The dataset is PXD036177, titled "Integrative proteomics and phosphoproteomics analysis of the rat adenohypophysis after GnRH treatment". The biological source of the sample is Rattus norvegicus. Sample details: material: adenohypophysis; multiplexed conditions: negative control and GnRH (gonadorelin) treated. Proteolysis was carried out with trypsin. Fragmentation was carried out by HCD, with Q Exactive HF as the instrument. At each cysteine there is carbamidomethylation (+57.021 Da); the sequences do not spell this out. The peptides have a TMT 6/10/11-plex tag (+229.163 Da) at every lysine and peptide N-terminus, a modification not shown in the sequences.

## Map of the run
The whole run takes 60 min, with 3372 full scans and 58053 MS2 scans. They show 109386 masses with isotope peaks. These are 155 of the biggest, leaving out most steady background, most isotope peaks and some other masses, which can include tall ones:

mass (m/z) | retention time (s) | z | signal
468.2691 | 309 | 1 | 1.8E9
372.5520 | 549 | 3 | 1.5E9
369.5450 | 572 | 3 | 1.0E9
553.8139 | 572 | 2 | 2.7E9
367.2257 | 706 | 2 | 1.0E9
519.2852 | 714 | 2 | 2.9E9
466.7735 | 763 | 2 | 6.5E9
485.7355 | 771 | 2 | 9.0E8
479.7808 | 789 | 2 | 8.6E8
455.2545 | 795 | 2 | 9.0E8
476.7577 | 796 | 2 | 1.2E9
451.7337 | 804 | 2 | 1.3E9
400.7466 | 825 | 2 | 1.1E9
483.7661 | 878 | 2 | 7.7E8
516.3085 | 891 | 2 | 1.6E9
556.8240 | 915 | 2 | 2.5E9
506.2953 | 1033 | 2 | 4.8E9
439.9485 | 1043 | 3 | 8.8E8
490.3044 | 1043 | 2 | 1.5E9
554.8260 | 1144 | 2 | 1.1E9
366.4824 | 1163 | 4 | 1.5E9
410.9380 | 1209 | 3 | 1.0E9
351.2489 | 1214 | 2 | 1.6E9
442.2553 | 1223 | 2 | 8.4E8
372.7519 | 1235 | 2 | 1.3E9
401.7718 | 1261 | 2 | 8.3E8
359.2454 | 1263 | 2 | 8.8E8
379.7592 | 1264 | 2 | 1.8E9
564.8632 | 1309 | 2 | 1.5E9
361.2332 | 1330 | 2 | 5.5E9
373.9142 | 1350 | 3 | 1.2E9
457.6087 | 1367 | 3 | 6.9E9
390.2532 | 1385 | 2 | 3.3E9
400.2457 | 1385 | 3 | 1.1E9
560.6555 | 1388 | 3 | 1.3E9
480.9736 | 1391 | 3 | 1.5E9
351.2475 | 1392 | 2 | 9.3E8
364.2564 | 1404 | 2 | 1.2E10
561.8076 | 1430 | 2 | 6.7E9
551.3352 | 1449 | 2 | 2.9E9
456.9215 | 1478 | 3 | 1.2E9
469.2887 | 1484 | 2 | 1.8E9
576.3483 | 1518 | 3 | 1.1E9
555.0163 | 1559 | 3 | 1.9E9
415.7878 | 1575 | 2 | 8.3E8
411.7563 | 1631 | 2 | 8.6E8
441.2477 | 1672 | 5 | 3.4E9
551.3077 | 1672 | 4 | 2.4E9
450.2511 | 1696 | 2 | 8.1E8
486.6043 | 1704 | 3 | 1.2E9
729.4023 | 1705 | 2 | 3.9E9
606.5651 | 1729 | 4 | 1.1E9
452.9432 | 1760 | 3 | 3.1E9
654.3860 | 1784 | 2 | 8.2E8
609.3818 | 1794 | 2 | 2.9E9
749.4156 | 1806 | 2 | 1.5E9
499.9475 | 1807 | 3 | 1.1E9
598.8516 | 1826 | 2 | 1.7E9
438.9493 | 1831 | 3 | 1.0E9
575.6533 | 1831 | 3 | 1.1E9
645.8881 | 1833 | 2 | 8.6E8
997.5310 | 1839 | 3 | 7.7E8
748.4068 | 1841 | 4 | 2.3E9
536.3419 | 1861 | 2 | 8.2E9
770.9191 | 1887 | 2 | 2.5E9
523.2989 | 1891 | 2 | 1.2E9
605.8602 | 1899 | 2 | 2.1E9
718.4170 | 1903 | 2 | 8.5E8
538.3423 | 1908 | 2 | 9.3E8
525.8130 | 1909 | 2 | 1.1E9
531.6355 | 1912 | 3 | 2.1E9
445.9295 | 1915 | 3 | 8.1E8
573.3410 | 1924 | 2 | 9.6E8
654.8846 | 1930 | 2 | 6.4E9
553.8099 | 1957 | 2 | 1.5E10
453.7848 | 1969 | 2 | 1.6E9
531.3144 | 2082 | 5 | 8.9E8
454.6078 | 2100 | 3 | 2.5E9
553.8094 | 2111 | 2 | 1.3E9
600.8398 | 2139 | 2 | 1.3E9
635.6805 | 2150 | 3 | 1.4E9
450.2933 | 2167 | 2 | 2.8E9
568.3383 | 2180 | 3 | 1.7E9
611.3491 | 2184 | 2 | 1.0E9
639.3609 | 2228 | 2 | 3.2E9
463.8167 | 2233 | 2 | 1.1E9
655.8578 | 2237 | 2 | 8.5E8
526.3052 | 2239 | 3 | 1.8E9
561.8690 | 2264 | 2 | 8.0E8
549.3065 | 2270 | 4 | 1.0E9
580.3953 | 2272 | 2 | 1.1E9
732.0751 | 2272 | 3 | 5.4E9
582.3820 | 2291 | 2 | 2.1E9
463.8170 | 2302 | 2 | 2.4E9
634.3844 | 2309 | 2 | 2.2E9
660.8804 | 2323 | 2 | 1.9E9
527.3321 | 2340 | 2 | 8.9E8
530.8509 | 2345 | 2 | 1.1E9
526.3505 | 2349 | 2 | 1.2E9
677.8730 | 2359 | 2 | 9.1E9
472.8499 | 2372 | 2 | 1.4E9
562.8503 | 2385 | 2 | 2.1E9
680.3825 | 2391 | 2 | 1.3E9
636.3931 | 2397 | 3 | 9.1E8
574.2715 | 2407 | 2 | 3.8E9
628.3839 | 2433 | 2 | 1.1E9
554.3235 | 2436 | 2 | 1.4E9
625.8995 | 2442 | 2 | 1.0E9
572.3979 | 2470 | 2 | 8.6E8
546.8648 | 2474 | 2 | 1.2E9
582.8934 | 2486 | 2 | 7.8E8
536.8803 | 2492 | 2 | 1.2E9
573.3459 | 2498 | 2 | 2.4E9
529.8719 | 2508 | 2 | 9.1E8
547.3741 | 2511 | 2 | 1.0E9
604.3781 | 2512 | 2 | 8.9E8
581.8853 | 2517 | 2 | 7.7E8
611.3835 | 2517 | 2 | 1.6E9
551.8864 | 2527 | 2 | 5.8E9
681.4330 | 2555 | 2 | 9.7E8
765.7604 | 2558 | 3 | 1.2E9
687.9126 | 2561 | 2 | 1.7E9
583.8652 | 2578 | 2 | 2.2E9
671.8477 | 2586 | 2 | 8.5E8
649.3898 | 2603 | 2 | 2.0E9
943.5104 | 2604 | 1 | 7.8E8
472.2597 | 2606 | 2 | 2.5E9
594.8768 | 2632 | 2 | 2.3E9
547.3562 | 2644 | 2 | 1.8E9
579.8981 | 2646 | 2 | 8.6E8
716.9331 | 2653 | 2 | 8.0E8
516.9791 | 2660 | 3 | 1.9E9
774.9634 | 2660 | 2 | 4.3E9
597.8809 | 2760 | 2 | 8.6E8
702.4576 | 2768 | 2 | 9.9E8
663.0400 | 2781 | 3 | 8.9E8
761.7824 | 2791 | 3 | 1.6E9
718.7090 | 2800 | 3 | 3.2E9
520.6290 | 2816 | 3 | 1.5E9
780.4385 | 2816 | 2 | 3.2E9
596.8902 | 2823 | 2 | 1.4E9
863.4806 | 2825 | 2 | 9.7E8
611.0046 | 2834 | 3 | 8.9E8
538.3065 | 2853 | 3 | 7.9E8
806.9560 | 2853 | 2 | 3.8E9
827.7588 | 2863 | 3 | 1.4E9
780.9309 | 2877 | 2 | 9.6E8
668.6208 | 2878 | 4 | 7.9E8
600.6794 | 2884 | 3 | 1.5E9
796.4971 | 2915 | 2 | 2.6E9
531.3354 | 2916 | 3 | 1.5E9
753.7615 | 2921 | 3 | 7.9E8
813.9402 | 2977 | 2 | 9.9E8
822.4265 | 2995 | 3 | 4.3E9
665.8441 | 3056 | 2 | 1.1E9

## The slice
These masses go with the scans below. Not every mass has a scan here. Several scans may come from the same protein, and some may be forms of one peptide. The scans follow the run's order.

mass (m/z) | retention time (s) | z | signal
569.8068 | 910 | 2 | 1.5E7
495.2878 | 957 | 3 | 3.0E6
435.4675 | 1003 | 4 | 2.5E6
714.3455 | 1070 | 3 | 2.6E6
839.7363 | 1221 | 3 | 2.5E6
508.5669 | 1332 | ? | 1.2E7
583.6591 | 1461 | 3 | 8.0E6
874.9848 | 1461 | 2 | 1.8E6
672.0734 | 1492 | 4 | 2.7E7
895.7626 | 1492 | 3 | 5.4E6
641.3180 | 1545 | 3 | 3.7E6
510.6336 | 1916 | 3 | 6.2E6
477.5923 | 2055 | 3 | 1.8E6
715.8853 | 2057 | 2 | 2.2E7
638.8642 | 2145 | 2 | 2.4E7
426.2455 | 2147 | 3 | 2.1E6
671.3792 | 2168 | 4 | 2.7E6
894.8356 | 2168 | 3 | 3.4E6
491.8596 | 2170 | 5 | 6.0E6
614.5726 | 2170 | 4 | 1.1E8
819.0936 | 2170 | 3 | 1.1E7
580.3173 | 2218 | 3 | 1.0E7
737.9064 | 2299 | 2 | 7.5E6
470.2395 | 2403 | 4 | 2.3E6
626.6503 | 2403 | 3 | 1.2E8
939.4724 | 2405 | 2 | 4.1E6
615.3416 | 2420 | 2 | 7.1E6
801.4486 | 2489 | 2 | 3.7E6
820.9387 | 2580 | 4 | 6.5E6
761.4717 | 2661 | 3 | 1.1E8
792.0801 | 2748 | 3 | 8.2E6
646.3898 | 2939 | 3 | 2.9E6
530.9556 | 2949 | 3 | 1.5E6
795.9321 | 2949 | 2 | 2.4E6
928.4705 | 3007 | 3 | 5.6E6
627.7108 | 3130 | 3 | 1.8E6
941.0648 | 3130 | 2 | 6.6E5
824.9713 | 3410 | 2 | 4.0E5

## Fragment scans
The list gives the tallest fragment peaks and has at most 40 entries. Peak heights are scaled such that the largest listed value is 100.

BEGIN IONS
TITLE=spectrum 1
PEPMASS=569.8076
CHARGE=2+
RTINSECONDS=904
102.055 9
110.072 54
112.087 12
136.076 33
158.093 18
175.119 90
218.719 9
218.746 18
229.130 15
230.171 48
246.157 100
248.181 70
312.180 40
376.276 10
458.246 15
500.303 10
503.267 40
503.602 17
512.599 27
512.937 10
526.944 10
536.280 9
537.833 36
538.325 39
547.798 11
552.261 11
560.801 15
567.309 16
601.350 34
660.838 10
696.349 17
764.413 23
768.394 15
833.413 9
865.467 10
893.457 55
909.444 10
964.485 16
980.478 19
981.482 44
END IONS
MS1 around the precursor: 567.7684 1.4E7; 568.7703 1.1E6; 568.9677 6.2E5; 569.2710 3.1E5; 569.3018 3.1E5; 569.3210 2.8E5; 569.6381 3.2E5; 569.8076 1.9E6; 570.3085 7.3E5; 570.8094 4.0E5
Ranking:
1) GVNTYEAR	99%
Source protein: Complement C1r subcomponent (C1r, B5DEH7)
Fragment annotation: y1 175.119; y2 246.157; b3 500.303; b4 601.350; b5 764.413; b6 893.457; y1-NH3 158.093; y2-NH3 229.130; a6 865.467; precursor-H2O++ 560.801; E immonium 102.055; R-NH3 immonium 112.087; Y immonium 136.076; intact tag 230.171

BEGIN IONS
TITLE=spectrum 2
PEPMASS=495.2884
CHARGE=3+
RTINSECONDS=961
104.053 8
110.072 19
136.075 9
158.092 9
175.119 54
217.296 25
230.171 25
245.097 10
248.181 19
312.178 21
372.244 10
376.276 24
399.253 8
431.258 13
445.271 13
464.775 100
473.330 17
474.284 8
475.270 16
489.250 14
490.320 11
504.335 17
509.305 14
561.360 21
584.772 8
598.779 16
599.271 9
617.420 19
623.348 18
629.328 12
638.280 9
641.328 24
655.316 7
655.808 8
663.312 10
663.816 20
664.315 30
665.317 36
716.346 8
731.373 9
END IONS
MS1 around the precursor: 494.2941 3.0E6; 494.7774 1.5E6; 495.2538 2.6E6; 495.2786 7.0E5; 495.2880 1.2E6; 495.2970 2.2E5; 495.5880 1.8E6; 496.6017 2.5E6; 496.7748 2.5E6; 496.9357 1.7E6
Ranking:
1) AAHNPM(+15.99)IQK	99%
Source protein: Zinc finger protein 183 (Rnf113a2, A0A8I5ZN54)
Fragment annotation: y1 376.276; y2 504.335; y3 617.420; y5++ 431.258; b2 372.244; b3 509.305; b4 623.348; b4++ 312.178; M immonium 104.053; H immonium 110.072; intact tag 230.171

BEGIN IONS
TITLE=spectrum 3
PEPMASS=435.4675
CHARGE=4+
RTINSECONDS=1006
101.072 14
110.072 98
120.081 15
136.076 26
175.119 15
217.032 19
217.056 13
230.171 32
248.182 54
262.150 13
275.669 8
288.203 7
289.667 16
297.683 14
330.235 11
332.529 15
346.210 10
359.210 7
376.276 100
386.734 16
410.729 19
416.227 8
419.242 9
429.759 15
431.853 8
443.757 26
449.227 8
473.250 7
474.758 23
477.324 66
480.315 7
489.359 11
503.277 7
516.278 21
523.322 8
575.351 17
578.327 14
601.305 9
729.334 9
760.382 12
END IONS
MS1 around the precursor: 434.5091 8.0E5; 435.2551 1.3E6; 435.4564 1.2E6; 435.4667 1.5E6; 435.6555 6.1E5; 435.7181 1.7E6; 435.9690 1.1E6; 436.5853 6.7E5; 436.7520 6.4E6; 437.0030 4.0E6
Ranking:
1) EWSQHIN(+0.98)GASHSR	40%
2) other	60%
Source protein: Matrin-3 (Matr3, P43244), if the peptide is right
Fragment annotation: y1 175.119; y2 262.150; y7 729.334; b1 359.210; b4 760.382; b5++ 449.227; Q immonium 101.072; H immonium 110.072; intact tag 230.171

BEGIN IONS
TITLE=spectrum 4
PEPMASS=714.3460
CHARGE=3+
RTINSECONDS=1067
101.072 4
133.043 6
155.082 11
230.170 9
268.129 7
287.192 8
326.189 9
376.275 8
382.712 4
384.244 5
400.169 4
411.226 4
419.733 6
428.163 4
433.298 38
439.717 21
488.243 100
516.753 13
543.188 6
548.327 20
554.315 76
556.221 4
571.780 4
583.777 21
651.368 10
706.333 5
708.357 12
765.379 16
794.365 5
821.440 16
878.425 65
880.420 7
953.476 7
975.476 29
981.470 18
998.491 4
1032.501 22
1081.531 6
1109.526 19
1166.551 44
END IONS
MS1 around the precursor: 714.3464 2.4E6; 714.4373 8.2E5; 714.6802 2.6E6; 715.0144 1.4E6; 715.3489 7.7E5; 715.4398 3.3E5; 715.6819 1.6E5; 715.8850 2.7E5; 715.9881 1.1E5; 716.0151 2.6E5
Ranking:
1) GPP(+15.99)GPP(+15.99)GCQGPP(+15.99)GCDGK	75%
2) other	25%
Source protein: Collagen type IV alpha 4 chain (Col4a4, A0A8I6A9Z5), if the peptide is right
Fragment annotation: y1 376.275; y2 433.298; y3 548.327; y4 708.357; y5 765.379; y6 878.425; y6++ 439.717; y7 975.476; y7++ 488.243; y8 1032.501; y8++ 516.753; y13++ 794.365; b1 287.192; b2 384.244; b4 554.315; b5 651.368; b7 821.440; b8 981.470; b9 1109.526; b10 1166.551; y9-H2O++ 571.780; a8 953.476; a9 1081.531; internal GP 155.082; internal PP(+15.99)G 268.129; internal PP(+15.99)GC 428.163; internal PP(+15.99)GCD 543.188; internal PP(+15.99)GCQ 556.221; Q immonium 101.072; C(cam) immonium 133.043; intact tag 230.170

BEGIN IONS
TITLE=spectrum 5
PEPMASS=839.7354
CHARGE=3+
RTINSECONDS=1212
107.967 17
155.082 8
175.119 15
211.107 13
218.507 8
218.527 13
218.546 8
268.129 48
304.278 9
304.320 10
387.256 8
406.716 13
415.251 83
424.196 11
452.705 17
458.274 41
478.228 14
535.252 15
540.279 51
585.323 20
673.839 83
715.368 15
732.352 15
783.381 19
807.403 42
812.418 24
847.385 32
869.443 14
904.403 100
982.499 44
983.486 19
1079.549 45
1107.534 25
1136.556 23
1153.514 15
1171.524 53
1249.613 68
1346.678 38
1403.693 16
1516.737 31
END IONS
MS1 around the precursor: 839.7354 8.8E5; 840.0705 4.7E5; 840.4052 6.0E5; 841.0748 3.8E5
Ranking:
1) GQP(+15.99)GM(+15.99)DGPP(+15.99)GPP(+15.99)GPP(+15.99)GPP(+15.99)GSP(+15.99)GLR	70%
2) other	30%
Source protein: Collagen type IV alpha 4 chain (Col4a4, A0A8I6A9Z5), if the peptide is right
Fragment annotation: y1 175.119; y4 458.274; y7 715.368; y8 812.418; y8++ 406.716; y9 869.443; y10 982.499; y11 1079.549; y11++ 540.279; y12 1136.556; y13 1249.613; y14 1346.678; y14++ 673.839; y15 1403.693; y16 1516.737; y17++ 807.403; b2 415.251; b4 585.323; b5 732.352; b6 847.385; b7 904.403; b10 1171.524; b6-CH4SO 783.381; b10-CH4SO 1107.534; b10-H2O 1153.514; a2 387.256; internal GP 155.082; internal PP(+15.99) 211.107; internal GPP(+15.99) 268.129; internal PP(+15.99)GPP(+15.99) 478.228; internal PP(+15.99)GPP(+15.99)G 535.252

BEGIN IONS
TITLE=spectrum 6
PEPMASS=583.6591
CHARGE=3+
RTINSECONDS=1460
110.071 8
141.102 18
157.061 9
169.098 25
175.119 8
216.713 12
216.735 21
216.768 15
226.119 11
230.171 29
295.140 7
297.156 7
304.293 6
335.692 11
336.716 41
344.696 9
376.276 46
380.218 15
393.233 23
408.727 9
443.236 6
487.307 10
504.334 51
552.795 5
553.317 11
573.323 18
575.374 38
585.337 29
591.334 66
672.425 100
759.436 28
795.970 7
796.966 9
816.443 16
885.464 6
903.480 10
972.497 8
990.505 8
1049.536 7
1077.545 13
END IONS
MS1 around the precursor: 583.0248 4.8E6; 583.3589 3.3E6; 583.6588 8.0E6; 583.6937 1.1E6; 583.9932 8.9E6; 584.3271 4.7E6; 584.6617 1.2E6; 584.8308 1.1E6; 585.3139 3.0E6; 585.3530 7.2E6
Ranking:
1) YPTPAGSSSPAQK	99%
Source protein: Poly (ADP-ribose) polymerase family, member 9 (Parp9, A0A8I6AD67)
Fragment annotation: y1 376.276; y2 504.334; y3 575.374; y4 672.425; y4++ 336.716; b1 393.233; b3 591.334; b6 816.443; b7 903.480; b8 990.505; b9 1077.545; y2-NH3 487.307; b3-H2O 573.323; b7-H2O 885.464; b8-H2O 972.497; internal PA-CO 141.102; internal PA 169.098; internal PAG 226.119; internal PAQ 297.156; intact tag 230.171

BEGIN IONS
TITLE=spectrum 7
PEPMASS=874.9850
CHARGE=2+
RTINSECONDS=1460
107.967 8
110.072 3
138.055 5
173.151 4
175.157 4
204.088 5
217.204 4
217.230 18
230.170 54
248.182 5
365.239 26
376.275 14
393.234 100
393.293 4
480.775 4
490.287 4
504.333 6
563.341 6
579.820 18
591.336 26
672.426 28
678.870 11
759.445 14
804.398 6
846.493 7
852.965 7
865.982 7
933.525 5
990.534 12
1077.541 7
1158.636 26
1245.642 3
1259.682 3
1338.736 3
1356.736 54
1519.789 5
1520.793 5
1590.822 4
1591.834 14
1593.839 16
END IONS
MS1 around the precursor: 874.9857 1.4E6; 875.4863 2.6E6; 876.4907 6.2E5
The same neutral mass as scan 6, at another charge and at about the same time. Shared peaks include scan 6's b1, b3, b9, y1, y2 and y4.
Ranking:
1) YPTPAGSSSPAQK	99%
Source protein: Poly (ADP-ribose) polymerase family, member 9 (Parp9, A0A8I6AD67)
Fragment annotation: y1 376.275; y2 504.333; y4 672.426; y6 846.493; y7 933.525; y8 990.534; y10 1158.636; y10++ 579.820; y11 1259.682; y12 1356.736; y12++ 678.870; b1 393.234; b2 490.287; b3 591.336; b9 1077.541; b11 1245.642; y12-H2O 1338.736; a1 365.239; a3 563.341; precursor-H2O++ 865.982; intact tag 230.170

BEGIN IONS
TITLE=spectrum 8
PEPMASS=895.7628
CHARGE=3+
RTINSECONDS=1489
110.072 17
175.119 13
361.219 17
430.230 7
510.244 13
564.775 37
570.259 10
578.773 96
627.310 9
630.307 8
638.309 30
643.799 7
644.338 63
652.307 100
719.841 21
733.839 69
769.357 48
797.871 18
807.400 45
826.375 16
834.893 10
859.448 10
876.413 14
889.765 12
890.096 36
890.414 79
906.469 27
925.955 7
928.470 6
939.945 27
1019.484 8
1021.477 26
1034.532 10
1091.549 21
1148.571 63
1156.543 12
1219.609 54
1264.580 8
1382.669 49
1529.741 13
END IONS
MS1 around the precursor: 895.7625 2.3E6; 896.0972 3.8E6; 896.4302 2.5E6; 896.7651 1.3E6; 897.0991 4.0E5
Ranking:
1) TRENECHFYAGGQVYPGEVSR	99%
Source protein: Peroxiredoxin-4 (Prdx4, Q9Z0V5)
Fragment annotation: y1 175.119; y3 361.219; y6 644.338; y7 807.400; y8 906.469; y9 1034.532; y10 1091.549; y11 1148.571; y12 1219.609; y13 1382.669; y14 1529.741; b5 859.448; b5++ 430.230; b6 1019.484; b6++ 510.244; b7 1156.543; b7++ 578.773; b8++ 652.307; b9++ 733.839; b10++ 769.357; b11++ 797.871; b12++ 826.375; b13++ 890.414; b14++ 939.945; b15++ 1021.477; y6-NH3 627.310; b7-NH3++ 570.259; b8-NH3++ 643.799; precursor-H2O+++ 889.765; H immonium 110.072; precursor-H2O+++ isotope 890.096

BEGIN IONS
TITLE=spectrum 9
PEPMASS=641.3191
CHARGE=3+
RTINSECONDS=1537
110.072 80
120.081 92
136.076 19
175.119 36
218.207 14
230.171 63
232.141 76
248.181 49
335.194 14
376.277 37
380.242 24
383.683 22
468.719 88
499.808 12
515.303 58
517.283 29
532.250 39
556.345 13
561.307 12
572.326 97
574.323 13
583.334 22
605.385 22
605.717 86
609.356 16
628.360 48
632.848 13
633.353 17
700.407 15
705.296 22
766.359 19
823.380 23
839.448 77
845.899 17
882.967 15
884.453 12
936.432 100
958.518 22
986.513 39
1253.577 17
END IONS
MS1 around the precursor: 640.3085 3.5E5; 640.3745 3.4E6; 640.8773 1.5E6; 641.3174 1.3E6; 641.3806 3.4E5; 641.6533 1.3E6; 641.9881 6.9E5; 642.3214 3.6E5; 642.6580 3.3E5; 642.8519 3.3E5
Ranking:
1) GLDGPP(+15.99)GFP(+15.99)GPHGQDGR	70%
2) other	30%
Source protein: Collagen type IV alpha 4 chain (Col4a4, A0A8I6A9Z5), if the peptide is right
Fragment annotation: y1 175.119; y2 232.141; y5 532.250; y7 766.359; y7++ 383.683; y8 823.380; y9 936.432; y9++ 468.719; y12 1253.577; b3 515.303; b4 572.326; b7 839.448; b8 986.513; b15++ 845.899; a8 958.518; H immonium 110.072; F immonium 120.081; intact tag 230.171

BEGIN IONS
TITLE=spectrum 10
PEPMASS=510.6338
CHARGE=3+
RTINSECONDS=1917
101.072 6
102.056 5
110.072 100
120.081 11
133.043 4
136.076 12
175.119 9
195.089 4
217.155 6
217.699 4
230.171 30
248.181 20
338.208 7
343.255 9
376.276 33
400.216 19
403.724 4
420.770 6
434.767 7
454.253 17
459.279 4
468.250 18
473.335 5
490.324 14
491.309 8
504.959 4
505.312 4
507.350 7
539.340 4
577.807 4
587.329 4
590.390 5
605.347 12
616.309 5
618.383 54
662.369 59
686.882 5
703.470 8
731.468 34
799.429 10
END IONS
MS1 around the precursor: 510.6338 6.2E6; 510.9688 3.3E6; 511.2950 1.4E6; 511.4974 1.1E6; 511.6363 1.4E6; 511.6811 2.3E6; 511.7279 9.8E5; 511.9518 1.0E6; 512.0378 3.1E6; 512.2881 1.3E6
Ranking:
1) LFQIHGNDK	99%
Source protein: Advillin (Avil, Q9WU06)
Fragment annotation: y1 376.276; y2 491.309; y3 605.347; y4 662.369; y5 799.429; y5++ 400.216; b1 343.255; b2 490.324; b3 618.383; b4 731.468; b5++ 434.767; a3 590.390; a4 703.470; precursor-NH3+++ 504.959; internal HG 195.089; Q immonium 101.072; H immonium 110.072; F immonium 120.081; intact tag 230.171

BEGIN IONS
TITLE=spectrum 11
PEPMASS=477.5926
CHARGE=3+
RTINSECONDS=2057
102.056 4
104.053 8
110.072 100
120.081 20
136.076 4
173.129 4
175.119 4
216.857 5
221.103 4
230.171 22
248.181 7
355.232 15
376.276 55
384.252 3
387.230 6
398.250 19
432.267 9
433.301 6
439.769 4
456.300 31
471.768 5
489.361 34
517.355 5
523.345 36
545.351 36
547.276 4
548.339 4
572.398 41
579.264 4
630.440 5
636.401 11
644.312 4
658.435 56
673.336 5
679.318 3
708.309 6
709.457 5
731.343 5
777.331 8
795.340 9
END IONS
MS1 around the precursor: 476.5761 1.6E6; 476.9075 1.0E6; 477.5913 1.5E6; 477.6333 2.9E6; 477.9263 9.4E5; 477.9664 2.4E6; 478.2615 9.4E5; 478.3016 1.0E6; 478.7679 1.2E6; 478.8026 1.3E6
Ranking:
1) M(+15.99)DSESLFK	99%
Source protein: Mannose-1-phosphate guanylyltransferase regulatory subunit alpha (Gmppa, Q5XIC1)
Fragment annotation: y1 376.276; y2 523.345; b3 579.264; b4 708.309; b5 795.340; b4-CH4SO 644.312; b5-CH4SO 731.343; b5-H2O 777.331; E immonium 102.056; M immonium 104.053; F immonium 120.081; intact tag 230.171

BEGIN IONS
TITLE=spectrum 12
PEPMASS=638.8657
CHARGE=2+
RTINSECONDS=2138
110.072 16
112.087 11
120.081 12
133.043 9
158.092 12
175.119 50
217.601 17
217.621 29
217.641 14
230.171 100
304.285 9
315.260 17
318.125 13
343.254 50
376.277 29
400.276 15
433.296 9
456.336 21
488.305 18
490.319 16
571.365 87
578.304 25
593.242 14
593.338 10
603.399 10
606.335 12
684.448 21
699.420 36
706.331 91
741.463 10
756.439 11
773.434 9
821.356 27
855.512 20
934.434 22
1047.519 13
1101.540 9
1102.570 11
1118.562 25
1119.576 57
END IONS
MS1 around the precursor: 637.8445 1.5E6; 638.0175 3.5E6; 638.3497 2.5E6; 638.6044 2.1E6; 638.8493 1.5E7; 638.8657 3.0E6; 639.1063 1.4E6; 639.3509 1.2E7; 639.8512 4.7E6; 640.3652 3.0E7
Ranking:
1) AVLADFQQR	90%
Source protein: Cartilage associated protein (Crtap, A0A096MK61)
Fragment annotation: y1 175.119; y4 578.304; b2 400.276; b5 699.420; y1-NH3 158.092; R-NH3 immonium 112.087; F immonium 120.081; intact tag 230.171

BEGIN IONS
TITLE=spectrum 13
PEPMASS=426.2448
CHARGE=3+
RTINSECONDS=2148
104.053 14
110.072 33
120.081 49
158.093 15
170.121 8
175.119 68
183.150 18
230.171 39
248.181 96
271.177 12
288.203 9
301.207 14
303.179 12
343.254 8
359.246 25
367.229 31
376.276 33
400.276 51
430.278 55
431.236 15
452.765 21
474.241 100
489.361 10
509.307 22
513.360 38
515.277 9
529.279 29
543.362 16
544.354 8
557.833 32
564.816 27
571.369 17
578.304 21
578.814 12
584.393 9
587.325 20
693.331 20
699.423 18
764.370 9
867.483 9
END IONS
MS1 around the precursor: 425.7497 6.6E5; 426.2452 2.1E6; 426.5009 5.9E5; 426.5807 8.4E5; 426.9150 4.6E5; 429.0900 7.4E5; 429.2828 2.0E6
The same neutral mass as scan 12, in a different charge state and at about the same time. Recurring here: scan 12's b2, b5, y1 and y4.
Ranking:
1) AVLADFQQR	99%
Source protein: Cartilage associated protein (Crtap, A0A096MK61)
Fragment annotation: y1 175.119; y2 303.179; y3 431.236; y4 578.304; y5 693.331; y6 764.370; b1 301.207; b2 400.276; b3 513.360; b4 584.393; b5 699.423; y1-NH3 158.093; F immonium 120.081; intact tag 230.171

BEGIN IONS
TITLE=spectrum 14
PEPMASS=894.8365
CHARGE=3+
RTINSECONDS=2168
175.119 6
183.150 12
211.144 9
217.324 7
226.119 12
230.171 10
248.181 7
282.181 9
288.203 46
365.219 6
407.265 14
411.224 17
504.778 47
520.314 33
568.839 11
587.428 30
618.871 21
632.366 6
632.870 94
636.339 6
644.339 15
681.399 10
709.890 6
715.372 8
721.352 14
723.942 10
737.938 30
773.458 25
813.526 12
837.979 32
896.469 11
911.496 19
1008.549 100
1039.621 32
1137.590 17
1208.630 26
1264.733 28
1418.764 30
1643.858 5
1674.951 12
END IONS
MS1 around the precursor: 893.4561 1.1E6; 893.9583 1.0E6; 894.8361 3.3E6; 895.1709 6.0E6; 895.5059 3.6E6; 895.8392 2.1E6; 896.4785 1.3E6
Ranking:
1) KPEPEPQPIAEPPVAPSGDLR	99%
Source protein: TBC1 domain family, member 22a (Tbc1d22a, A0A8I5ZPV1)
Fragment annotation: y1 175.119; y2 288.203; y6 644.339; y7 715.372; y9 911.496; y10 1008.549; y10++ 504.778; y11 1137.590; y12 1208.630; y14 1418.764; y14++ 709.890; b1 587.428; b3 813.526; b3++ 407.265; b5 1039.621; b5++ 520.314; b6++ 568.839; b7 1264.733; b7++ 632.870; b8++ 681.399; b9++ 737.938; b10++ 773.458; b11 1674.951; b11++ 837.979; internal PI-CO 183.150; internal PI 211.144; internal PQ 226.119; internal PIA 282.181; internal PPVA 365.219; internal PIAE 411.224; internal PQPIAE 636.339; intact tag 230.171

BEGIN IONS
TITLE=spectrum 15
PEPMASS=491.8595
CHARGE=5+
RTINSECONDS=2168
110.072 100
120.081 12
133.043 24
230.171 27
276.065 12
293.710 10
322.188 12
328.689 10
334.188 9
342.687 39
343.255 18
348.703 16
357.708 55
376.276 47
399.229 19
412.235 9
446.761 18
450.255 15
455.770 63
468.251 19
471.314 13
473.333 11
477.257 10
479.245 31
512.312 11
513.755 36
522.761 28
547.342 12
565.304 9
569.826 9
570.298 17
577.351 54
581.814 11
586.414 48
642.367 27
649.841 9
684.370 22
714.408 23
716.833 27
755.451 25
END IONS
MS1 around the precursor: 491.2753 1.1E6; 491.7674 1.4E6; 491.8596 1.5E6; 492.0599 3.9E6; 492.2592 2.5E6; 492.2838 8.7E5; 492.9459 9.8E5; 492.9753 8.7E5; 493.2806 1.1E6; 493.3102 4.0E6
Ranking:
1) GYPHLCSICDLPVHSNK	99%
Source protein: Matrin-3 (Matr3, P43244)
Fragment annotation: y1 376.276; y3 577.351; y4 714.408; y4++ 357.708; y6++ 455.770; y7++ 512.312; y8++ 569.826; y9++ 649.841; b2 450.255; b4 684.370; b4++ 342.687; b5++ 399.229; b6++ 479.245; b7++ 522.761; b10++ 716.833; y4-H2O++ 348.703; y6-H2O++ 446.761; b7-H2O++ 513.755; b8-H2O++ 570.298; internal CD 276.065; internal PVH 334.188; H immonium 110.072; C(cam) immonium 133.043; intact tag 230.171

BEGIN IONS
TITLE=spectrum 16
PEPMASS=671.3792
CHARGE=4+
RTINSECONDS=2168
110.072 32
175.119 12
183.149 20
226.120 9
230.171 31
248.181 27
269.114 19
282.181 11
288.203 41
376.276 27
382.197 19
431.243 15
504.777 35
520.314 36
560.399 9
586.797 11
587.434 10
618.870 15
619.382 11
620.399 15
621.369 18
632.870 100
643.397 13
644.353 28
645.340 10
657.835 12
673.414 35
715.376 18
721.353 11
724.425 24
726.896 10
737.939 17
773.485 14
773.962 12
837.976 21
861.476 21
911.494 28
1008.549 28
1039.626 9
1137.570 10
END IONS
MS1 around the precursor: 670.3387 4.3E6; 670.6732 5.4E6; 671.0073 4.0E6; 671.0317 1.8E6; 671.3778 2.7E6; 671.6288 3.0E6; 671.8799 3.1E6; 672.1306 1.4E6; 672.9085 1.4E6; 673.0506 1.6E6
Same neutral mass as scan 14, in a different charge state and at about the same time. Recurring here: that scan's b9++, b11++, y1, y2, y7, y9, y10 and y10++.
Ranking:
1) KPEPEPQPIAEPPVAPSGDLR	99%
Source protein: TBC1 domain family, member 22a (Tbc1d22a, A0A8I5ZPV1)
Fragment annotation: y1 175.119; y2 288.203; y7 715.376; y9 911.494; y10 1008.549; y10++ 504.777; b1 587.434; b5 1039.626; b5++ 520.314; b7++ 632.870; b9++ 737.939; b11++ 837.976; internal PQ 226.120; internal PIA 282.181; intact tag 230.171

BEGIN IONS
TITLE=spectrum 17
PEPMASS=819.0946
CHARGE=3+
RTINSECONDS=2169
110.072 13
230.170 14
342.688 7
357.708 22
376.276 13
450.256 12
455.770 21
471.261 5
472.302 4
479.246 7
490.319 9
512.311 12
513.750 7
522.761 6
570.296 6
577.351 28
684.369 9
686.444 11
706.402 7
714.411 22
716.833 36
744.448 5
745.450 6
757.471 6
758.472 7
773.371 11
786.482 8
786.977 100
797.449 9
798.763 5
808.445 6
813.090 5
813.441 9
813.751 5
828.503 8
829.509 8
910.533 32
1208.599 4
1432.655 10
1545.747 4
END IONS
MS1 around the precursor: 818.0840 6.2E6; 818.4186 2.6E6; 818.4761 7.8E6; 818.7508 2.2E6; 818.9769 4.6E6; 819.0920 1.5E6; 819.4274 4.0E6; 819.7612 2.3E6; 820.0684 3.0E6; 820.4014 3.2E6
The same neutral mass as scan 15, at another charge and at about the same time. Shared peaks include that scan's b7++, b10++, y1, y3, y4, y4++, y6++ and y7++.
Ranking:
1) GYPHLCSICDLPVHSNK	99%
Source protein: Matrin-3 (Matr3, P43244)
Fragment annotation: y1 376.276; y2 490.319; y3 577.351; y4 714.411; y4++ 357.708; y6 910.533; y6++ 455.770; y7++ 512.311; b2 450.256; b4 684.369; b4++ 342.688; b5 797.449; b6++ 479.246; b7++ 522.761; b10 1432.655; b10++ 716.833; b11 1545.747; b11++ 773.371; b7-H2O++ 513.750; b8-H2O++ 570.296; precursor-H2O+++ 813.090; H immonium 110.072; intact tag 230.170

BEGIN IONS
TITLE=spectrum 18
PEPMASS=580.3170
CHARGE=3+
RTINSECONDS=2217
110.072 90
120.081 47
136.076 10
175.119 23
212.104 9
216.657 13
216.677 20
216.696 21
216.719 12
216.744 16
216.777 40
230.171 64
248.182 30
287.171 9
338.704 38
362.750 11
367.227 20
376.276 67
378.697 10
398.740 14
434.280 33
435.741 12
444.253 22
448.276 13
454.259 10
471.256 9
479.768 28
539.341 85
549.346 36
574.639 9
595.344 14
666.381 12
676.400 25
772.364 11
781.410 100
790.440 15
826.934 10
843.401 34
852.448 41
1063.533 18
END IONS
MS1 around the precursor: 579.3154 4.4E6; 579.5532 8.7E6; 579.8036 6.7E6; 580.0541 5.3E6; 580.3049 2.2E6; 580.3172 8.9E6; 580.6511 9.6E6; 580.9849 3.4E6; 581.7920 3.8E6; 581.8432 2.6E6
Ranking:
1) FAFADAPNHYK	99%
Source protein: TBC1 domain family, member 22a (Tbc1d22a, A0A8I5ZPV1)
Fragment annotation: y1 376.276; y2 539.341; y3 676.400; y3++ 338.704; y4 790.440; y5++ 444.253; y6++ 479.768; b2 448.276; b3 595.344; b4 666.381; b5 781.410; b6 852.448; b8 1063.533; y5-NH3++ 435.741; y6-NH3++ 471.256; precursor-NH3+++ 574.639; internal PN 212.104; H immonium 110.072; F immonium 120.081; Y immonium 136.076; intact tag 230.171

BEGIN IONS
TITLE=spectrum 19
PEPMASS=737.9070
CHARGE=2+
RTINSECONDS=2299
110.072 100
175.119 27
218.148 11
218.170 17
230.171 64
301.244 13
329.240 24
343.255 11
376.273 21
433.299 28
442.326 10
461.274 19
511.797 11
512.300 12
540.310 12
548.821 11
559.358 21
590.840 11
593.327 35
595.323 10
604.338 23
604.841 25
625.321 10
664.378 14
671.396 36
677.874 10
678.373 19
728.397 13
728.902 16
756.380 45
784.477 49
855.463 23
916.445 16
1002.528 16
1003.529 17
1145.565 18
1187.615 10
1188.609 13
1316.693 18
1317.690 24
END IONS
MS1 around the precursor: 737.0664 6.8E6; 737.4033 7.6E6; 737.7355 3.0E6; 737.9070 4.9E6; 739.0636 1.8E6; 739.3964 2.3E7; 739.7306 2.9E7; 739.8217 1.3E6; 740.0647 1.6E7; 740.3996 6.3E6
Ranking:
1) DNLTQDLGTLR	90%
Source protein: Glial fibrillary acidic protein (Gfap, P47819)
Fragment annotation: y1 175.119; y5 559.358; b6 916.445; b9 1187.615; precursor-H2O++ 728.902; intact tag 230.171; b9 isotope 1188.609

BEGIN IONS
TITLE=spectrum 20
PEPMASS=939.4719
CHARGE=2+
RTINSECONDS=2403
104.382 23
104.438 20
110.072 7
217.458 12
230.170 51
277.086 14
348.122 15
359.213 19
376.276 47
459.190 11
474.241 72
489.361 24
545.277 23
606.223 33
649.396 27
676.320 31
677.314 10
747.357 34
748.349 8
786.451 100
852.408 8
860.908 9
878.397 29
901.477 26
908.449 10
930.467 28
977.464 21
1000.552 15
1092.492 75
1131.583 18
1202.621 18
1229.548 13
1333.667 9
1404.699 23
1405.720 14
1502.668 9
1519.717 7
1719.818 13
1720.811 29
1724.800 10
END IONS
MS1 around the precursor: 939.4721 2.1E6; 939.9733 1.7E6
Ranking:
1) EDAMAMVDHCLK	99%
Source protein: Matrin-3 (Matr3, P43244)
Fragment annotation: y1 376.276; y2 489.361; y3 649.396; y4 786.451; y5 901.477; y6 1000.552; y7 1131.583; y8 1202.621; y9 1333.667; y10 1404.699; y11 1519.717; b1 359.213; b2 474.241; b3 545.277; b4 676.320; b5 747.357; b6 878.397; b7 977.464; b8 1092.492; b9 1229.548; b11 1502.668; precursor-H2O++ 930.467; H immonium 110.072; intact tag 230.170

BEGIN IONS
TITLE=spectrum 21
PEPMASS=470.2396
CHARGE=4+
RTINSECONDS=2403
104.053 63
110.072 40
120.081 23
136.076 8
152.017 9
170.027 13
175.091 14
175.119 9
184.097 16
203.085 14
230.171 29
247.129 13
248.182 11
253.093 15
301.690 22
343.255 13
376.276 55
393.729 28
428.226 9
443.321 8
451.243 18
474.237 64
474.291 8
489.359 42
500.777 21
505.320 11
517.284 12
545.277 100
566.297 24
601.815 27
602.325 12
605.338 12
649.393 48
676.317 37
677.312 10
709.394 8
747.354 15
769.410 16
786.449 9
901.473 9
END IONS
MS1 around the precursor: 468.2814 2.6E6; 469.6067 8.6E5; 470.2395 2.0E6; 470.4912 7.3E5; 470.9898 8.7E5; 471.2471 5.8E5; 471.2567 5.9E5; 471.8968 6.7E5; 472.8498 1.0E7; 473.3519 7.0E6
The same neutral mass as scan 20, in a different charge state and at about the same time. Shared peaks include scan 20's b3, b4, b5, y1, y2, y3, y4 and y5.
Ranking:
1) EDAMAMVDHCLK	99%
Source protein: Matrin-3 (Matr3, P43244)
Fragment annotation: y1 376.276; y2 489.359; y3 649.393; y4 786.449; y4++ 393.729; y5 901.473; y5++ 451.243; y6++ 500.777; y7++ 566.297; y8++ 601.815; b2 474.237; b3 545.277; b4 676.317; b5 747.354; a3 517.284; internal AM-CO 175.091; internal AM 203.085; internal DH 253.093; M immonium 104.053; H immonium 110.072; intact tag 230.171

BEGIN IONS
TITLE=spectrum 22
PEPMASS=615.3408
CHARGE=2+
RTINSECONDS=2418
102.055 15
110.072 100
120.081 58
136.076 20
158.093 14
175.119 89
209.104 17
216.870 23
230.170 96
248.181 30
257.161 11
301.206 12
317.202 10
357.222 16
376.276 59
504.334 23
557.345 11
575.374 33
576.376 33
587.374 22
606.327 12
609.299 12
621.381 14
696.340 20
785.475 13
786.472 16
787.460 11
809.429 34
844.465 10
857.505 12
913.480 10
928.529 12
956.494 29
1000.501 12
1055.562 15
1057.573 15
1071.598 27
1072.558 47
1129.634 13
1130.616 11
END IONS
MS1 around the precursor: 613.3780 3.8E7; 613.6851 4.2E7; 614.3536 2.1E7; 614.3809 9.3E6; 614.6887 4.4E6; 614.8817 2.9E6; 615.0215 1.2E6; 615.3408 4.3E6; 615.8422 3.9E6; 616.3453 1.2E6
Ranking:
1) SYESLFVR	99%
Source protein: Cartilage associated protein (Crtap, A0A096MK61)
Fragment annotation: y1 175.119; y7 913.480; b1 317.202; b4 696.340; b5 809.429; b6 956.494; b7 1055.562; y1-NH3 158.093; y2-NH3 257.161; E immonium 102.055; F immonium 120.081; Y immonium 136.076; intact tag 230.170

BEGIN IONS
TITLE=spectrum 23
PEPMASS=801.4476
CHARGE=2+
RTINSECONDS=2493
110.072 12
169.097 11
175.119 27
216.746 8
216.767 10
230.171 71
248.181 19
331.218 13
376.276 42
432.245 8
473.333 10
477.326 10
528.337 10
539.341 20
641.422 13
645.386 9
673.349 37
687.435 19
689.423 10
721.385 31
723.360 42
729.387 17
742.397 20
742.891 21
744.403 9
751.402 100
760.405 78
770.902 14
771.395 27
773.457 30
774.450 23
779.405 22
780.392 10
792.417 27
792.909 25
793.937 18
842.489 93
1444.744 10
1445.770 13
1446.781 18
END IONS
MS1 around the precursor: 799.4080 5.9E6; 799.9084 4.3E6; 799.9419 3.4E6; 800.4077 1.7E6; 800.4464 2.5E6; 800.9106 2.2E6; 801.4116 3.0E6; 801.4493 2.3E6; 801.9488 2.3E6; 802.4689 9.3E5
Ranking:
1) TVTNDPGIITWR	90%
Source protein: Advillin (Avil, Q9WU06)
Fragment annotation: y1 175.119; y7 842.489; b1 331.218; b5 760.405; b5-H2O 742.397; intact tag 230.171

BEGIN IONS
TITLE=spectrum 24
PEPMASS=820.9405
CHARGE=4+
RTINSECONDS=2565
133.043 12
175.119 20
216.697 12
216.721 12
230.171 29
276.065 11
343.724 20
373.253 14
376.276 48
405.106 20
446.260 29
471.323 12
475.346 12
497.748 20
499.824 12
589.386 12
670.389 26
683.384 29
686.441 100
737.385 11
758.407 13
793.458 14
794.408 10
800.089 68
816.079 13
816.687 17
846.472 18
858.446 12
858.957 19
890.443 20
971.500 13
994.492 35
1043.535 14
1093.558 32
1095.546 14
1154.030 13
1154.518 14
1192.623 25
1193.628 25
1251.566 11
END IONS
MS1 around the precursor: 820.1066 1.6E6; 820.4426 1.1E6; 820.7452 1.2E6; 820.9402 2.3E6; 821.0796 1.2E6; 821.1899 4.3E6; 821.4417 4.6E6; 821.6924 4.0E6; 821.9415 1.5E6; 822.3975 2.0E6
Ranking:
1) SAKPVGPEDMGATAVYELDTEKER	60%
2) other	40%
Source protein: Zinc finger protein 183 (Rnf113a2, A0A8I5ZN54), if the peptide is right
Fragment annotation: y1 175.119; y5++ 446.260; y15++ 971.500; b3++ 373.253; b6++ 499.824; b9++ 670.389; precursor-NH3++++ 816.687; intact tag 230.171

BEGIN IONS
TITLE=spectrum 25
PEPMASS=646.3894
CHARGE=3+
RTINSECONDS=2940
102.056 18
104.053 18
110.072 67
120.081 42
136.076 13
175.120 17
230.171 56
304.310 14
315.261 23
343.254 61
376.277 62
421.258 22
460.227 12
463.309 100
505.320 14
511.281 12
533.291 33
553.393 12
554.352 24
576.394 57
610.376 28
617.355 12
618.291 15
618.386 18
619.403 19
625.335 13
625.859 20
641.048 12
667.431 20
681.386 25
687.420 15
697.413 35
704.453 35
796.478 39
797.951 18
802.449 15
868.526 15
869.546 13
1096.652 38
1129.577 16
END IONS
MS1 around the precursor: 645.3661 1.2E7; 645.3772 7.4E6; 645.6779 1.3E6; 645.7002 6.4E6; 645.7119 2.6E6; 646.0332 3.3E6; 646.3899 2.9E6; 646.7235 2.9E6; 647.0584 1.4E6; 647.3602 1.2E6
Ranking:
1) IPLLSDLN(+0.98)HQISK	98%
Source protein: Peroxiredoxin-4 (Prdx4, Q9Z0V5)
Fragment annotation: y1 376.277; y2 463.309; y3 576.394; y4 704.453; y5++ 421.258; y12++ 797.951; b1 343.254; b3 553.393; b6 868.526; b8 1096.652; b9++ 617.355; b10++ 681.386; y4-NH3 687.420; a1 315.261; H immonium 110.072; intact tag 230.171

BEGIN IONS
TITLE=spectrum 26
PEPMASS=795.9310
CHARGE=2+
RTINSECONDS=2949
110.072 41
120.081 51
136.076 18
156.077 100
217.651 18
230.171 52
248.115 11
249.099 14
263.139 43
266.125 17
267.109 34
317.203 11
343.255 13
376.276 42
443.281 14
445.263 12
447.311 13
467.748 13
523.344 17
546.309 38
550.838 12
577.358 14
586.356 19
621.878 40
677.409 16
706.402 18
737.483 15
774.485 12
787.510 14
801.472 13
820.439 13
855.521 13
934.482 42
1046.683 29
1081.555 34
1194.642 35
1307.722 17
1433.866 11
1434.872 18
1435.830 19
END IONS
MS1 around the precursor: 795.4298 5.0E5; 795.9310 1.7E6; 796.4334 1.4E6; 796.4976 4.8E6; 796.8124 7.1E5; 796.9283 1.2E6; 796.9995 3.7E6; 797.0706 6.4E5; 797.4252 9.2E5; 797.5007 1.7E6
Ranking:
1) FSLENNFLLQH	95%
Source protein: Signal transducer and activator of transcription (Q7TP57)
Fragment annotation: y1 156.077; b3 577.358; b4 706.402; b5 820.439; b6 934.482; b7 1081.555; b8 1194.642; b9 1307.722; y2-H2O 266.125; y2-NH3 267.109; H immonium 110.072; F immonium 120.081; intact tag 230.171

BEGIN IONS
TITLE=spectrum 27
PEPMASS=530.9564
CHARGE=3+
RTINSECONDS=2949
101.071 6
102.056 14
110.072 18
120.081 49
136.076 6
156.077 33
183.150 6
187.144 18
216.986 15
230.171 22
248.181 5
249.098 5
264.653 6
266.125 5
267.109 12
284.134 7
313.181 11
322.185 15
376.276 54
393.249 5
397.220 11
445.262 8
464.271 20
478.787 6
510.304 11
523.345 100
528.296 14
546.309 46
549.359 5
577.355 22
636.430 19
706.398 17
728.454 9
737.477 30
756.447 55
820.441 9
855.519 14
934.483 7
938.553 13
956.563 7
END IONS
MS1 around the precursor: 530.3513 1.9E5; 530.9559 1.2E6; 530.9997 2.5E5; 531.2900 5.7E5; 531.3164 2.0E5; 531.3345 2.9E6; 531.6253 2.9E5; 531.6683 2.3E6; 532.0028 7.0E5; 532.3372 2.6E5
Same neutral mass as scan 26, in a different charge state and at about the same time. The peaks in common include that scan's b3, b4, b5, b6 and y1.
Ranking:
1) FSLENNFLLQH	99%
Source protein: Signal transducer and activator of transcription (Q7TP57)
Fragment annotation: y1 156.077; y2 284.134; y3 397.220; y4 510.304; b2 464.271; b3 577.355; b4 706.398; b5 820.441; b6 934.483; y2-H2O 266.125; y2-NH3 267.109; a3 549.359; Q immonium 101.071; E immonium 102.056; H immonium 110.072; F immonium 120.081; intact tag 230.171

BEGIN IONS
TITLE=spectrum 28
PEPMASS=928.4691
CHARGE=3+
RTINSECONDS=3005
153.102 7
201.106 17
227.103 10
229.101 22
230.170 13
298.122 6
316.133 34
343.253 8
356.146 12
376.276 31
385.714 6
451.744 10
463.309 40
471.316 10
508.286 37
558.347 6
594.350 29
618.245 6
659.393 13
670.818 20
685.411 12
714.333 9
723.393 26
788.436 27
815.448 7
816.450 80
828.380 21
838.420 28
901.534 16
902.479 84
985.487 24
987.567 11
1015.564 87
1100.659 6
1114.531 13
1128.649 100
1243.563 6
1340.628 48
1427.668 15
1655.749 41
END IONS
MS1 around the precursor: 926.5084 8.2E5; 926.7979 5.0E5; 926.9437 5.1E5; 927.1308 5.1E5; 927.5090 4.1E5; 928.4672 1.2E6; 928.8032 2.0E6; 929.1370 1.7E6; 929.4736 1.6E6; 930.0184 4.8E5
Ranking:
1) LQSTENLLPMSPEEFDEMSK	99%
Source protein: Signal transducer and activator of transcription (Q7TP57)
Fragment annotation: y1 376.276; y2 463.309; y3 594.350; y4 723.393; y5 838.420; y6 985.487; y7 1114.531; y8 1243.563; y9 1340.628; y9++ 670.818; y10 1427.668; y10++ 714.333; y12 1655.749; y12++ 828.380; b1 343.253; b2 471.316; b3 558.347; b4 659.393; b5 788.436; b6 902.479; b7 1015.564; b8 1128.649; a7 987.567; a8 1100.659; internal PM-CO 201.106; internal PE 227.103; internal PM 229.101; internal PMS-H2O 298.122; internal PMS 316.133; internal PEE 356.146; internal PEEFD 618.245; intact tag 230.170

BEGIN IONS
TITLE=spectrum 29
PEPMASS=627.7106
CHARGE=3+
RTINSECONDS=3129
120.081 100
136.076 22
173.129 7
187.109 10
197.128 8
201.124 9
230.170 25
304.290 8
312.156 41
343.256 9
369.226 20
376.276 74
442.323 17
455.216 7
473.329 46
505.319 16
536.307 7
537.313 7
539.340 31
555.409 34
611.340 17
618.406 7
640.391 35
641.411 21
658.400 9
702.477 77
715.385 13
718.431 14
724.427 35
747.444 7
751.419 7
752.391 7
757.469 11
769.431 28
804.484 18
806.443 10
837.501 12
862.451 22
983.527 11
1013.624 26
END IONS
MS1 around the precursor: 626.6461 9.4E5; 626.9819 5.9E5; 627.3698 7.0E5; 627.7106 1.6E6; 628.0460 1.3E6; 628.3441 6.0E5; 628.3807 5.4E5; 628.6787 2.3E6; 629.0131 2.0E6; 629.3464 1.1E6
Ranking:
1) IVIFPVDVETYK	99%
Source protein: Poly (ADP-ribose) polymerase family, member 9 (Parp9, A0A8I6AD67)
Fragment annotation: y1 376.276; y2 539.340; y3 640.391; y4 769.431; y6 983.527; b1 343.256; b2 442.323; b3 555.409; b4 702.477; b7 1013.624; y4-H2O 751.419; internal PV 197.128; internal PVD 312.156; F immonium 120.081; Y immonium 136.076; intact tag 230.170

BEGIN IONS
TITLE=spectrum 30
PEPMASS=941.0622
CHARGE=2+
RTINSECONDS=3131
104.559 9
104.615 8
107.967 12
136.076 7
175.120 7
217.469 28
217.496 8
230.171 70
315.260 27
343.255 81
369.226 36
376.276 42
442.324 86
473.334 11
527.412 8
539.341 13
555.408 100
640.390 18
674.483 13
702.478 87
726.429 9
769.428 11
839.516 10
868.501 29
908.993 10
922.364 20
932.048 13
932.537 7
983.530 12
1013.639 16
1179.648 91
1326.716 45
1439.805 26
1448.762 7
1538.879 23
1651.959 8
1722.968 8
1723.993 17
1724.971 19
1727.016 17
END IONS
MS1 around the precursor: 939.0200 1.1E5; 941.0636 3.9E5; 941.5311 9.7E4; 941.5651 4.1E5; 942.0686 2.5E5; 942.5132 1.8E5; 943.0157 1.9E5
The same neutral mass as scan 29, at another charge and at about the same time. Shared peaks include that scan's b2, b3, b4, y1, y2, y3, y4 and y6.
Ranking:
1) IVIFPVDVETYK	99%
Source protein: Poly (ADP-ribose) polymerase family, member 9 (Parp9, A0A8I6AD67)
Fragment annotation: y1 376.276; y2 539.341; y3 640.390; y4 769.428; y5 868.501; y6 983.530; y8 1179.648; y9 1326.716; y10 1439.805; y11 1538.879; b1 343.255; b2 442.324; b3 555.408; b4 702.478; a1 315.260; a3 527.412; a4 674.483; Y immonium 136.076; intact tag 230.171

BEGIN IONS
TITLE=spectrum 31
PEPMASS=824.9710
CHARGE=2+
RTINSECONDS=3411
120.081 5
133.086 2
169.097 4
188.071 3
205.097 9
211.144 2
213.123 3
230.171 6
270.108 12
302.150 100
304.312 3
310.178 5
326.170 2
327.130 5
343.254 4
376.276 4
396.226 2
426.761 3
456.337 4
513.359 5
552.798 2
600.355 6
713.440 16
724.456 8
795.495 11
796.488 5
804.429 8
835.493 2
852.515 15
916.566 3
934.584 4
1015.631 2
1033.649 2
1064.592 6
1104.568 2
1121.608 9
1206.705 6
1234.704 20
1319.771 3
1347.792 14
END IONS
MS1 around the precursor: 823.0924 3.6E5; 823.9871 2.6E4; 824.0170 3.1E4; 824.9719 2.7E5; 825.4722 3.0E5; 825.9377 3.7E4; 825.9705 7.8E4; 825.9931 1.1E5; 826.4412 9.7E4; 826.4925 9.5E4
Ranking:
1) LLGPNAGPDGLIPW	99%
Source protein: Signal transducer and activator of transcription (Q7TP57)
Fragment annotation: y1 205.097; y2 302.150; b1 343.254; b2 456.337; b3 513.359; b5 724.456; b6 795.495; b7 852.515; b9 1064.592; b10 1121.608; b11 1234.704; b12 1347.792; b7-NH3 835.493; a11 1206.705; internal IP 211.144; internal GPD 270.108; internal GPDG 327.130; intact tag 230.171

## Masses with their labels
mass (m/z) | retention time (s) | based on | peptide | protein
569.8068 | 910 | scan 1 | GVNTYEAR | C1r
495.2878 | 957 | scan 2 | AAHNPM(+15.99)IQK | Rnf113a2
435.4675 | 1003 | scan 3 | EWSQHIN(+0.98)GASHSR (only a guess) | Matr3, if the peptide is right
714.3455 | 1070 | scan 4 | GPP(+15.99)GPP(+15.99)GCQGPP(+15.99)GCDGK (uncertain) | Col4a4, if the peptide is right
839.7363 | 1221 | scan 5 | GQP(+15.99)GM(+15.99)DGPP(+15.99)GPP(+15.99)GPP(+15.99)GPP(+15.99)GSP(+15.99)GLR (uncertain) | Col4a4, if the peptide is right
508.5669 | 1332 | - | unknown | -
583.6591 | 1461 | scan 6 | YPTPAGSSSPAQK | Parp9
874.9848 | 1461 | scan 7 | YPTPAGSSSPAQK | Parp9
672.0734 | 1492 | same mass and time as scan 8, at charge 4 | TRENECHFYAGGQVYPGEVSR | Prdx4
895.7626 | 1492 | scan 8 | TRENECHFYAGGQVYPGEVSR | Prdx4
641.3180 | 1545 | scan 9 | GLDGPP(+15.99)GFP(+15.99)GPHGQDGR (uncertain) | Col4a4, if the peptide is right
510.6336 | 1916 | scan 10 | LFQIHGNDK | Avil
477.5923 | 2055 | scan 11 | M(+15.99)DSESLFK | Gmppa
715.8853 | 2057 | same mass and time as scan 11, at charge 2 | M(+15.99)DSESLFK | Gmppa
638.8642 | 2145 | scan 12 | AVLADFQQR | Crtap
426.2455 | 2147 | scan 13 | AVLADFQQR | Crtap
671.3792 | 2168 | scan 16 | KPEPEPQPIAEPPVAPSGDLR | Tbc1d22a
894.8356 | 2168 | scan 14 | KPEPEPQPIAEPPVAPSGDLR | Tbc1d22a
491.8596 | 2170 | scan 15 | GYPHLCSICDLPVHSNK | Matr3
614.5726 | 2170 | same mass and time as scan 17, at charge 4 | GYPHLCSICDLPVHSNK | Matr3
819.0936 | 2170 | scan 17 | GYPHLCSICDLPVHSNK | Matr3
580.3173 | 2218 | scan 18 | FAFADAPNHYK | Tbc1d22a
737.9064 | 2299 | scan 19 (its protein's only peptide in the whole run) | DNLTQDLGTLR | Gfap (rests on one peptide)
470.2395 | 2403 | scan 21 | EDAMAMVDHCLK | Matr3
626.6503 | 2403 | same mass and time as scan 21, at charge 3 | EDAMAMVDHCLK | Matr3
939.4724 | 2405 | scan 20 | EDAMAMVDHCLK | Matr3
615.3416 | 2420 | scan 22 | SYESLFVR | Crtap
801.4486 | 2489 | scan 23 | TVTNDPGIITWR | Avil
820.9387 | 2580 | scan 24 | SAKPVGPEDMGATAVYELDTEKER (uncertain) | Rnf113a2, if the peptide is right
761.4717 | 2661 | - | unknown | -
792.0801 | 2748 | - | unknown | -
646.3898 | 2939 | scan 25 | IPLLSDLN(+0.98)HQISK | Prdx4
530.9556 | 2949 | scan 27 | FSLENNFLLQH | Signal transducer and activator of transcription (Q7TP57)
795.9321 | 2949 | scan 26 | FSLENNFLLQH | Signal transducer and activator of transcription (Q7TP57)
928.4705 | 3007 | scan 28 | LQSTENLLPMSPEEFDEMSK | Signal transducer and activator of transcription (Q7TP57)
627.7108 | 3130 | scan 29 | IVIFPVDVETYK | Parp9
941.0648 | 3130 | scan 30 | IVIFPVDVETYK | Parp9
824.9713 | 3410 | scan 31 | LLGPNAGPDGLIPW | Signal transducer and activator of transcription (Q7TP57)

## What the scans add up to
- Scans 6, 7, 29 and 30: 2 peptides of Poly (ADP-ribose) polymerase family, member 9 (Parp9, A0A8I6AD67). These scans cover residues 162-174 and 535-546 of its 930 residues.
- Scans 8 and 25: 2 peptides of Peroxiredoxin-4 (Prdx4, Q9Z0V5). These scans cover residues 48-68 and 176-188 of its 273 residues.
- Scans 10 and 23: 2 peptides of Advillin (Avil, Q9WU06). These scans cover residues 9-20 and 514-522 of its 819 residues.
- Scans 12, 13 and 22: 2 peptides of Cartilage associated protein (Crtap, A0A096MK61). These scans cover residues 139-147 and 207-214 of its 403 residues.
- Scans 14, 16 and 18: 2 peptides of TBC1 domain family, member 22a (Tbc1d22a, A0A8I5ZPV1). These scans cover residues 116-136 and 503-513 of its 522 residues.
- Scans 15, 17, 20 and 21: 2 peptides of Matrin-3 (Matr3, P43244). These scans cover residues 288-304 and 543-554 of its 845 residues. Scan 3 may belong here too.
- Scans 26, 27, 28 and 31: 3 peptides of Signal transducer and activator of transcription (Q7TP57). These scans cover residues 533-543, 942-955 and 1133-1152 of its 1165 residues.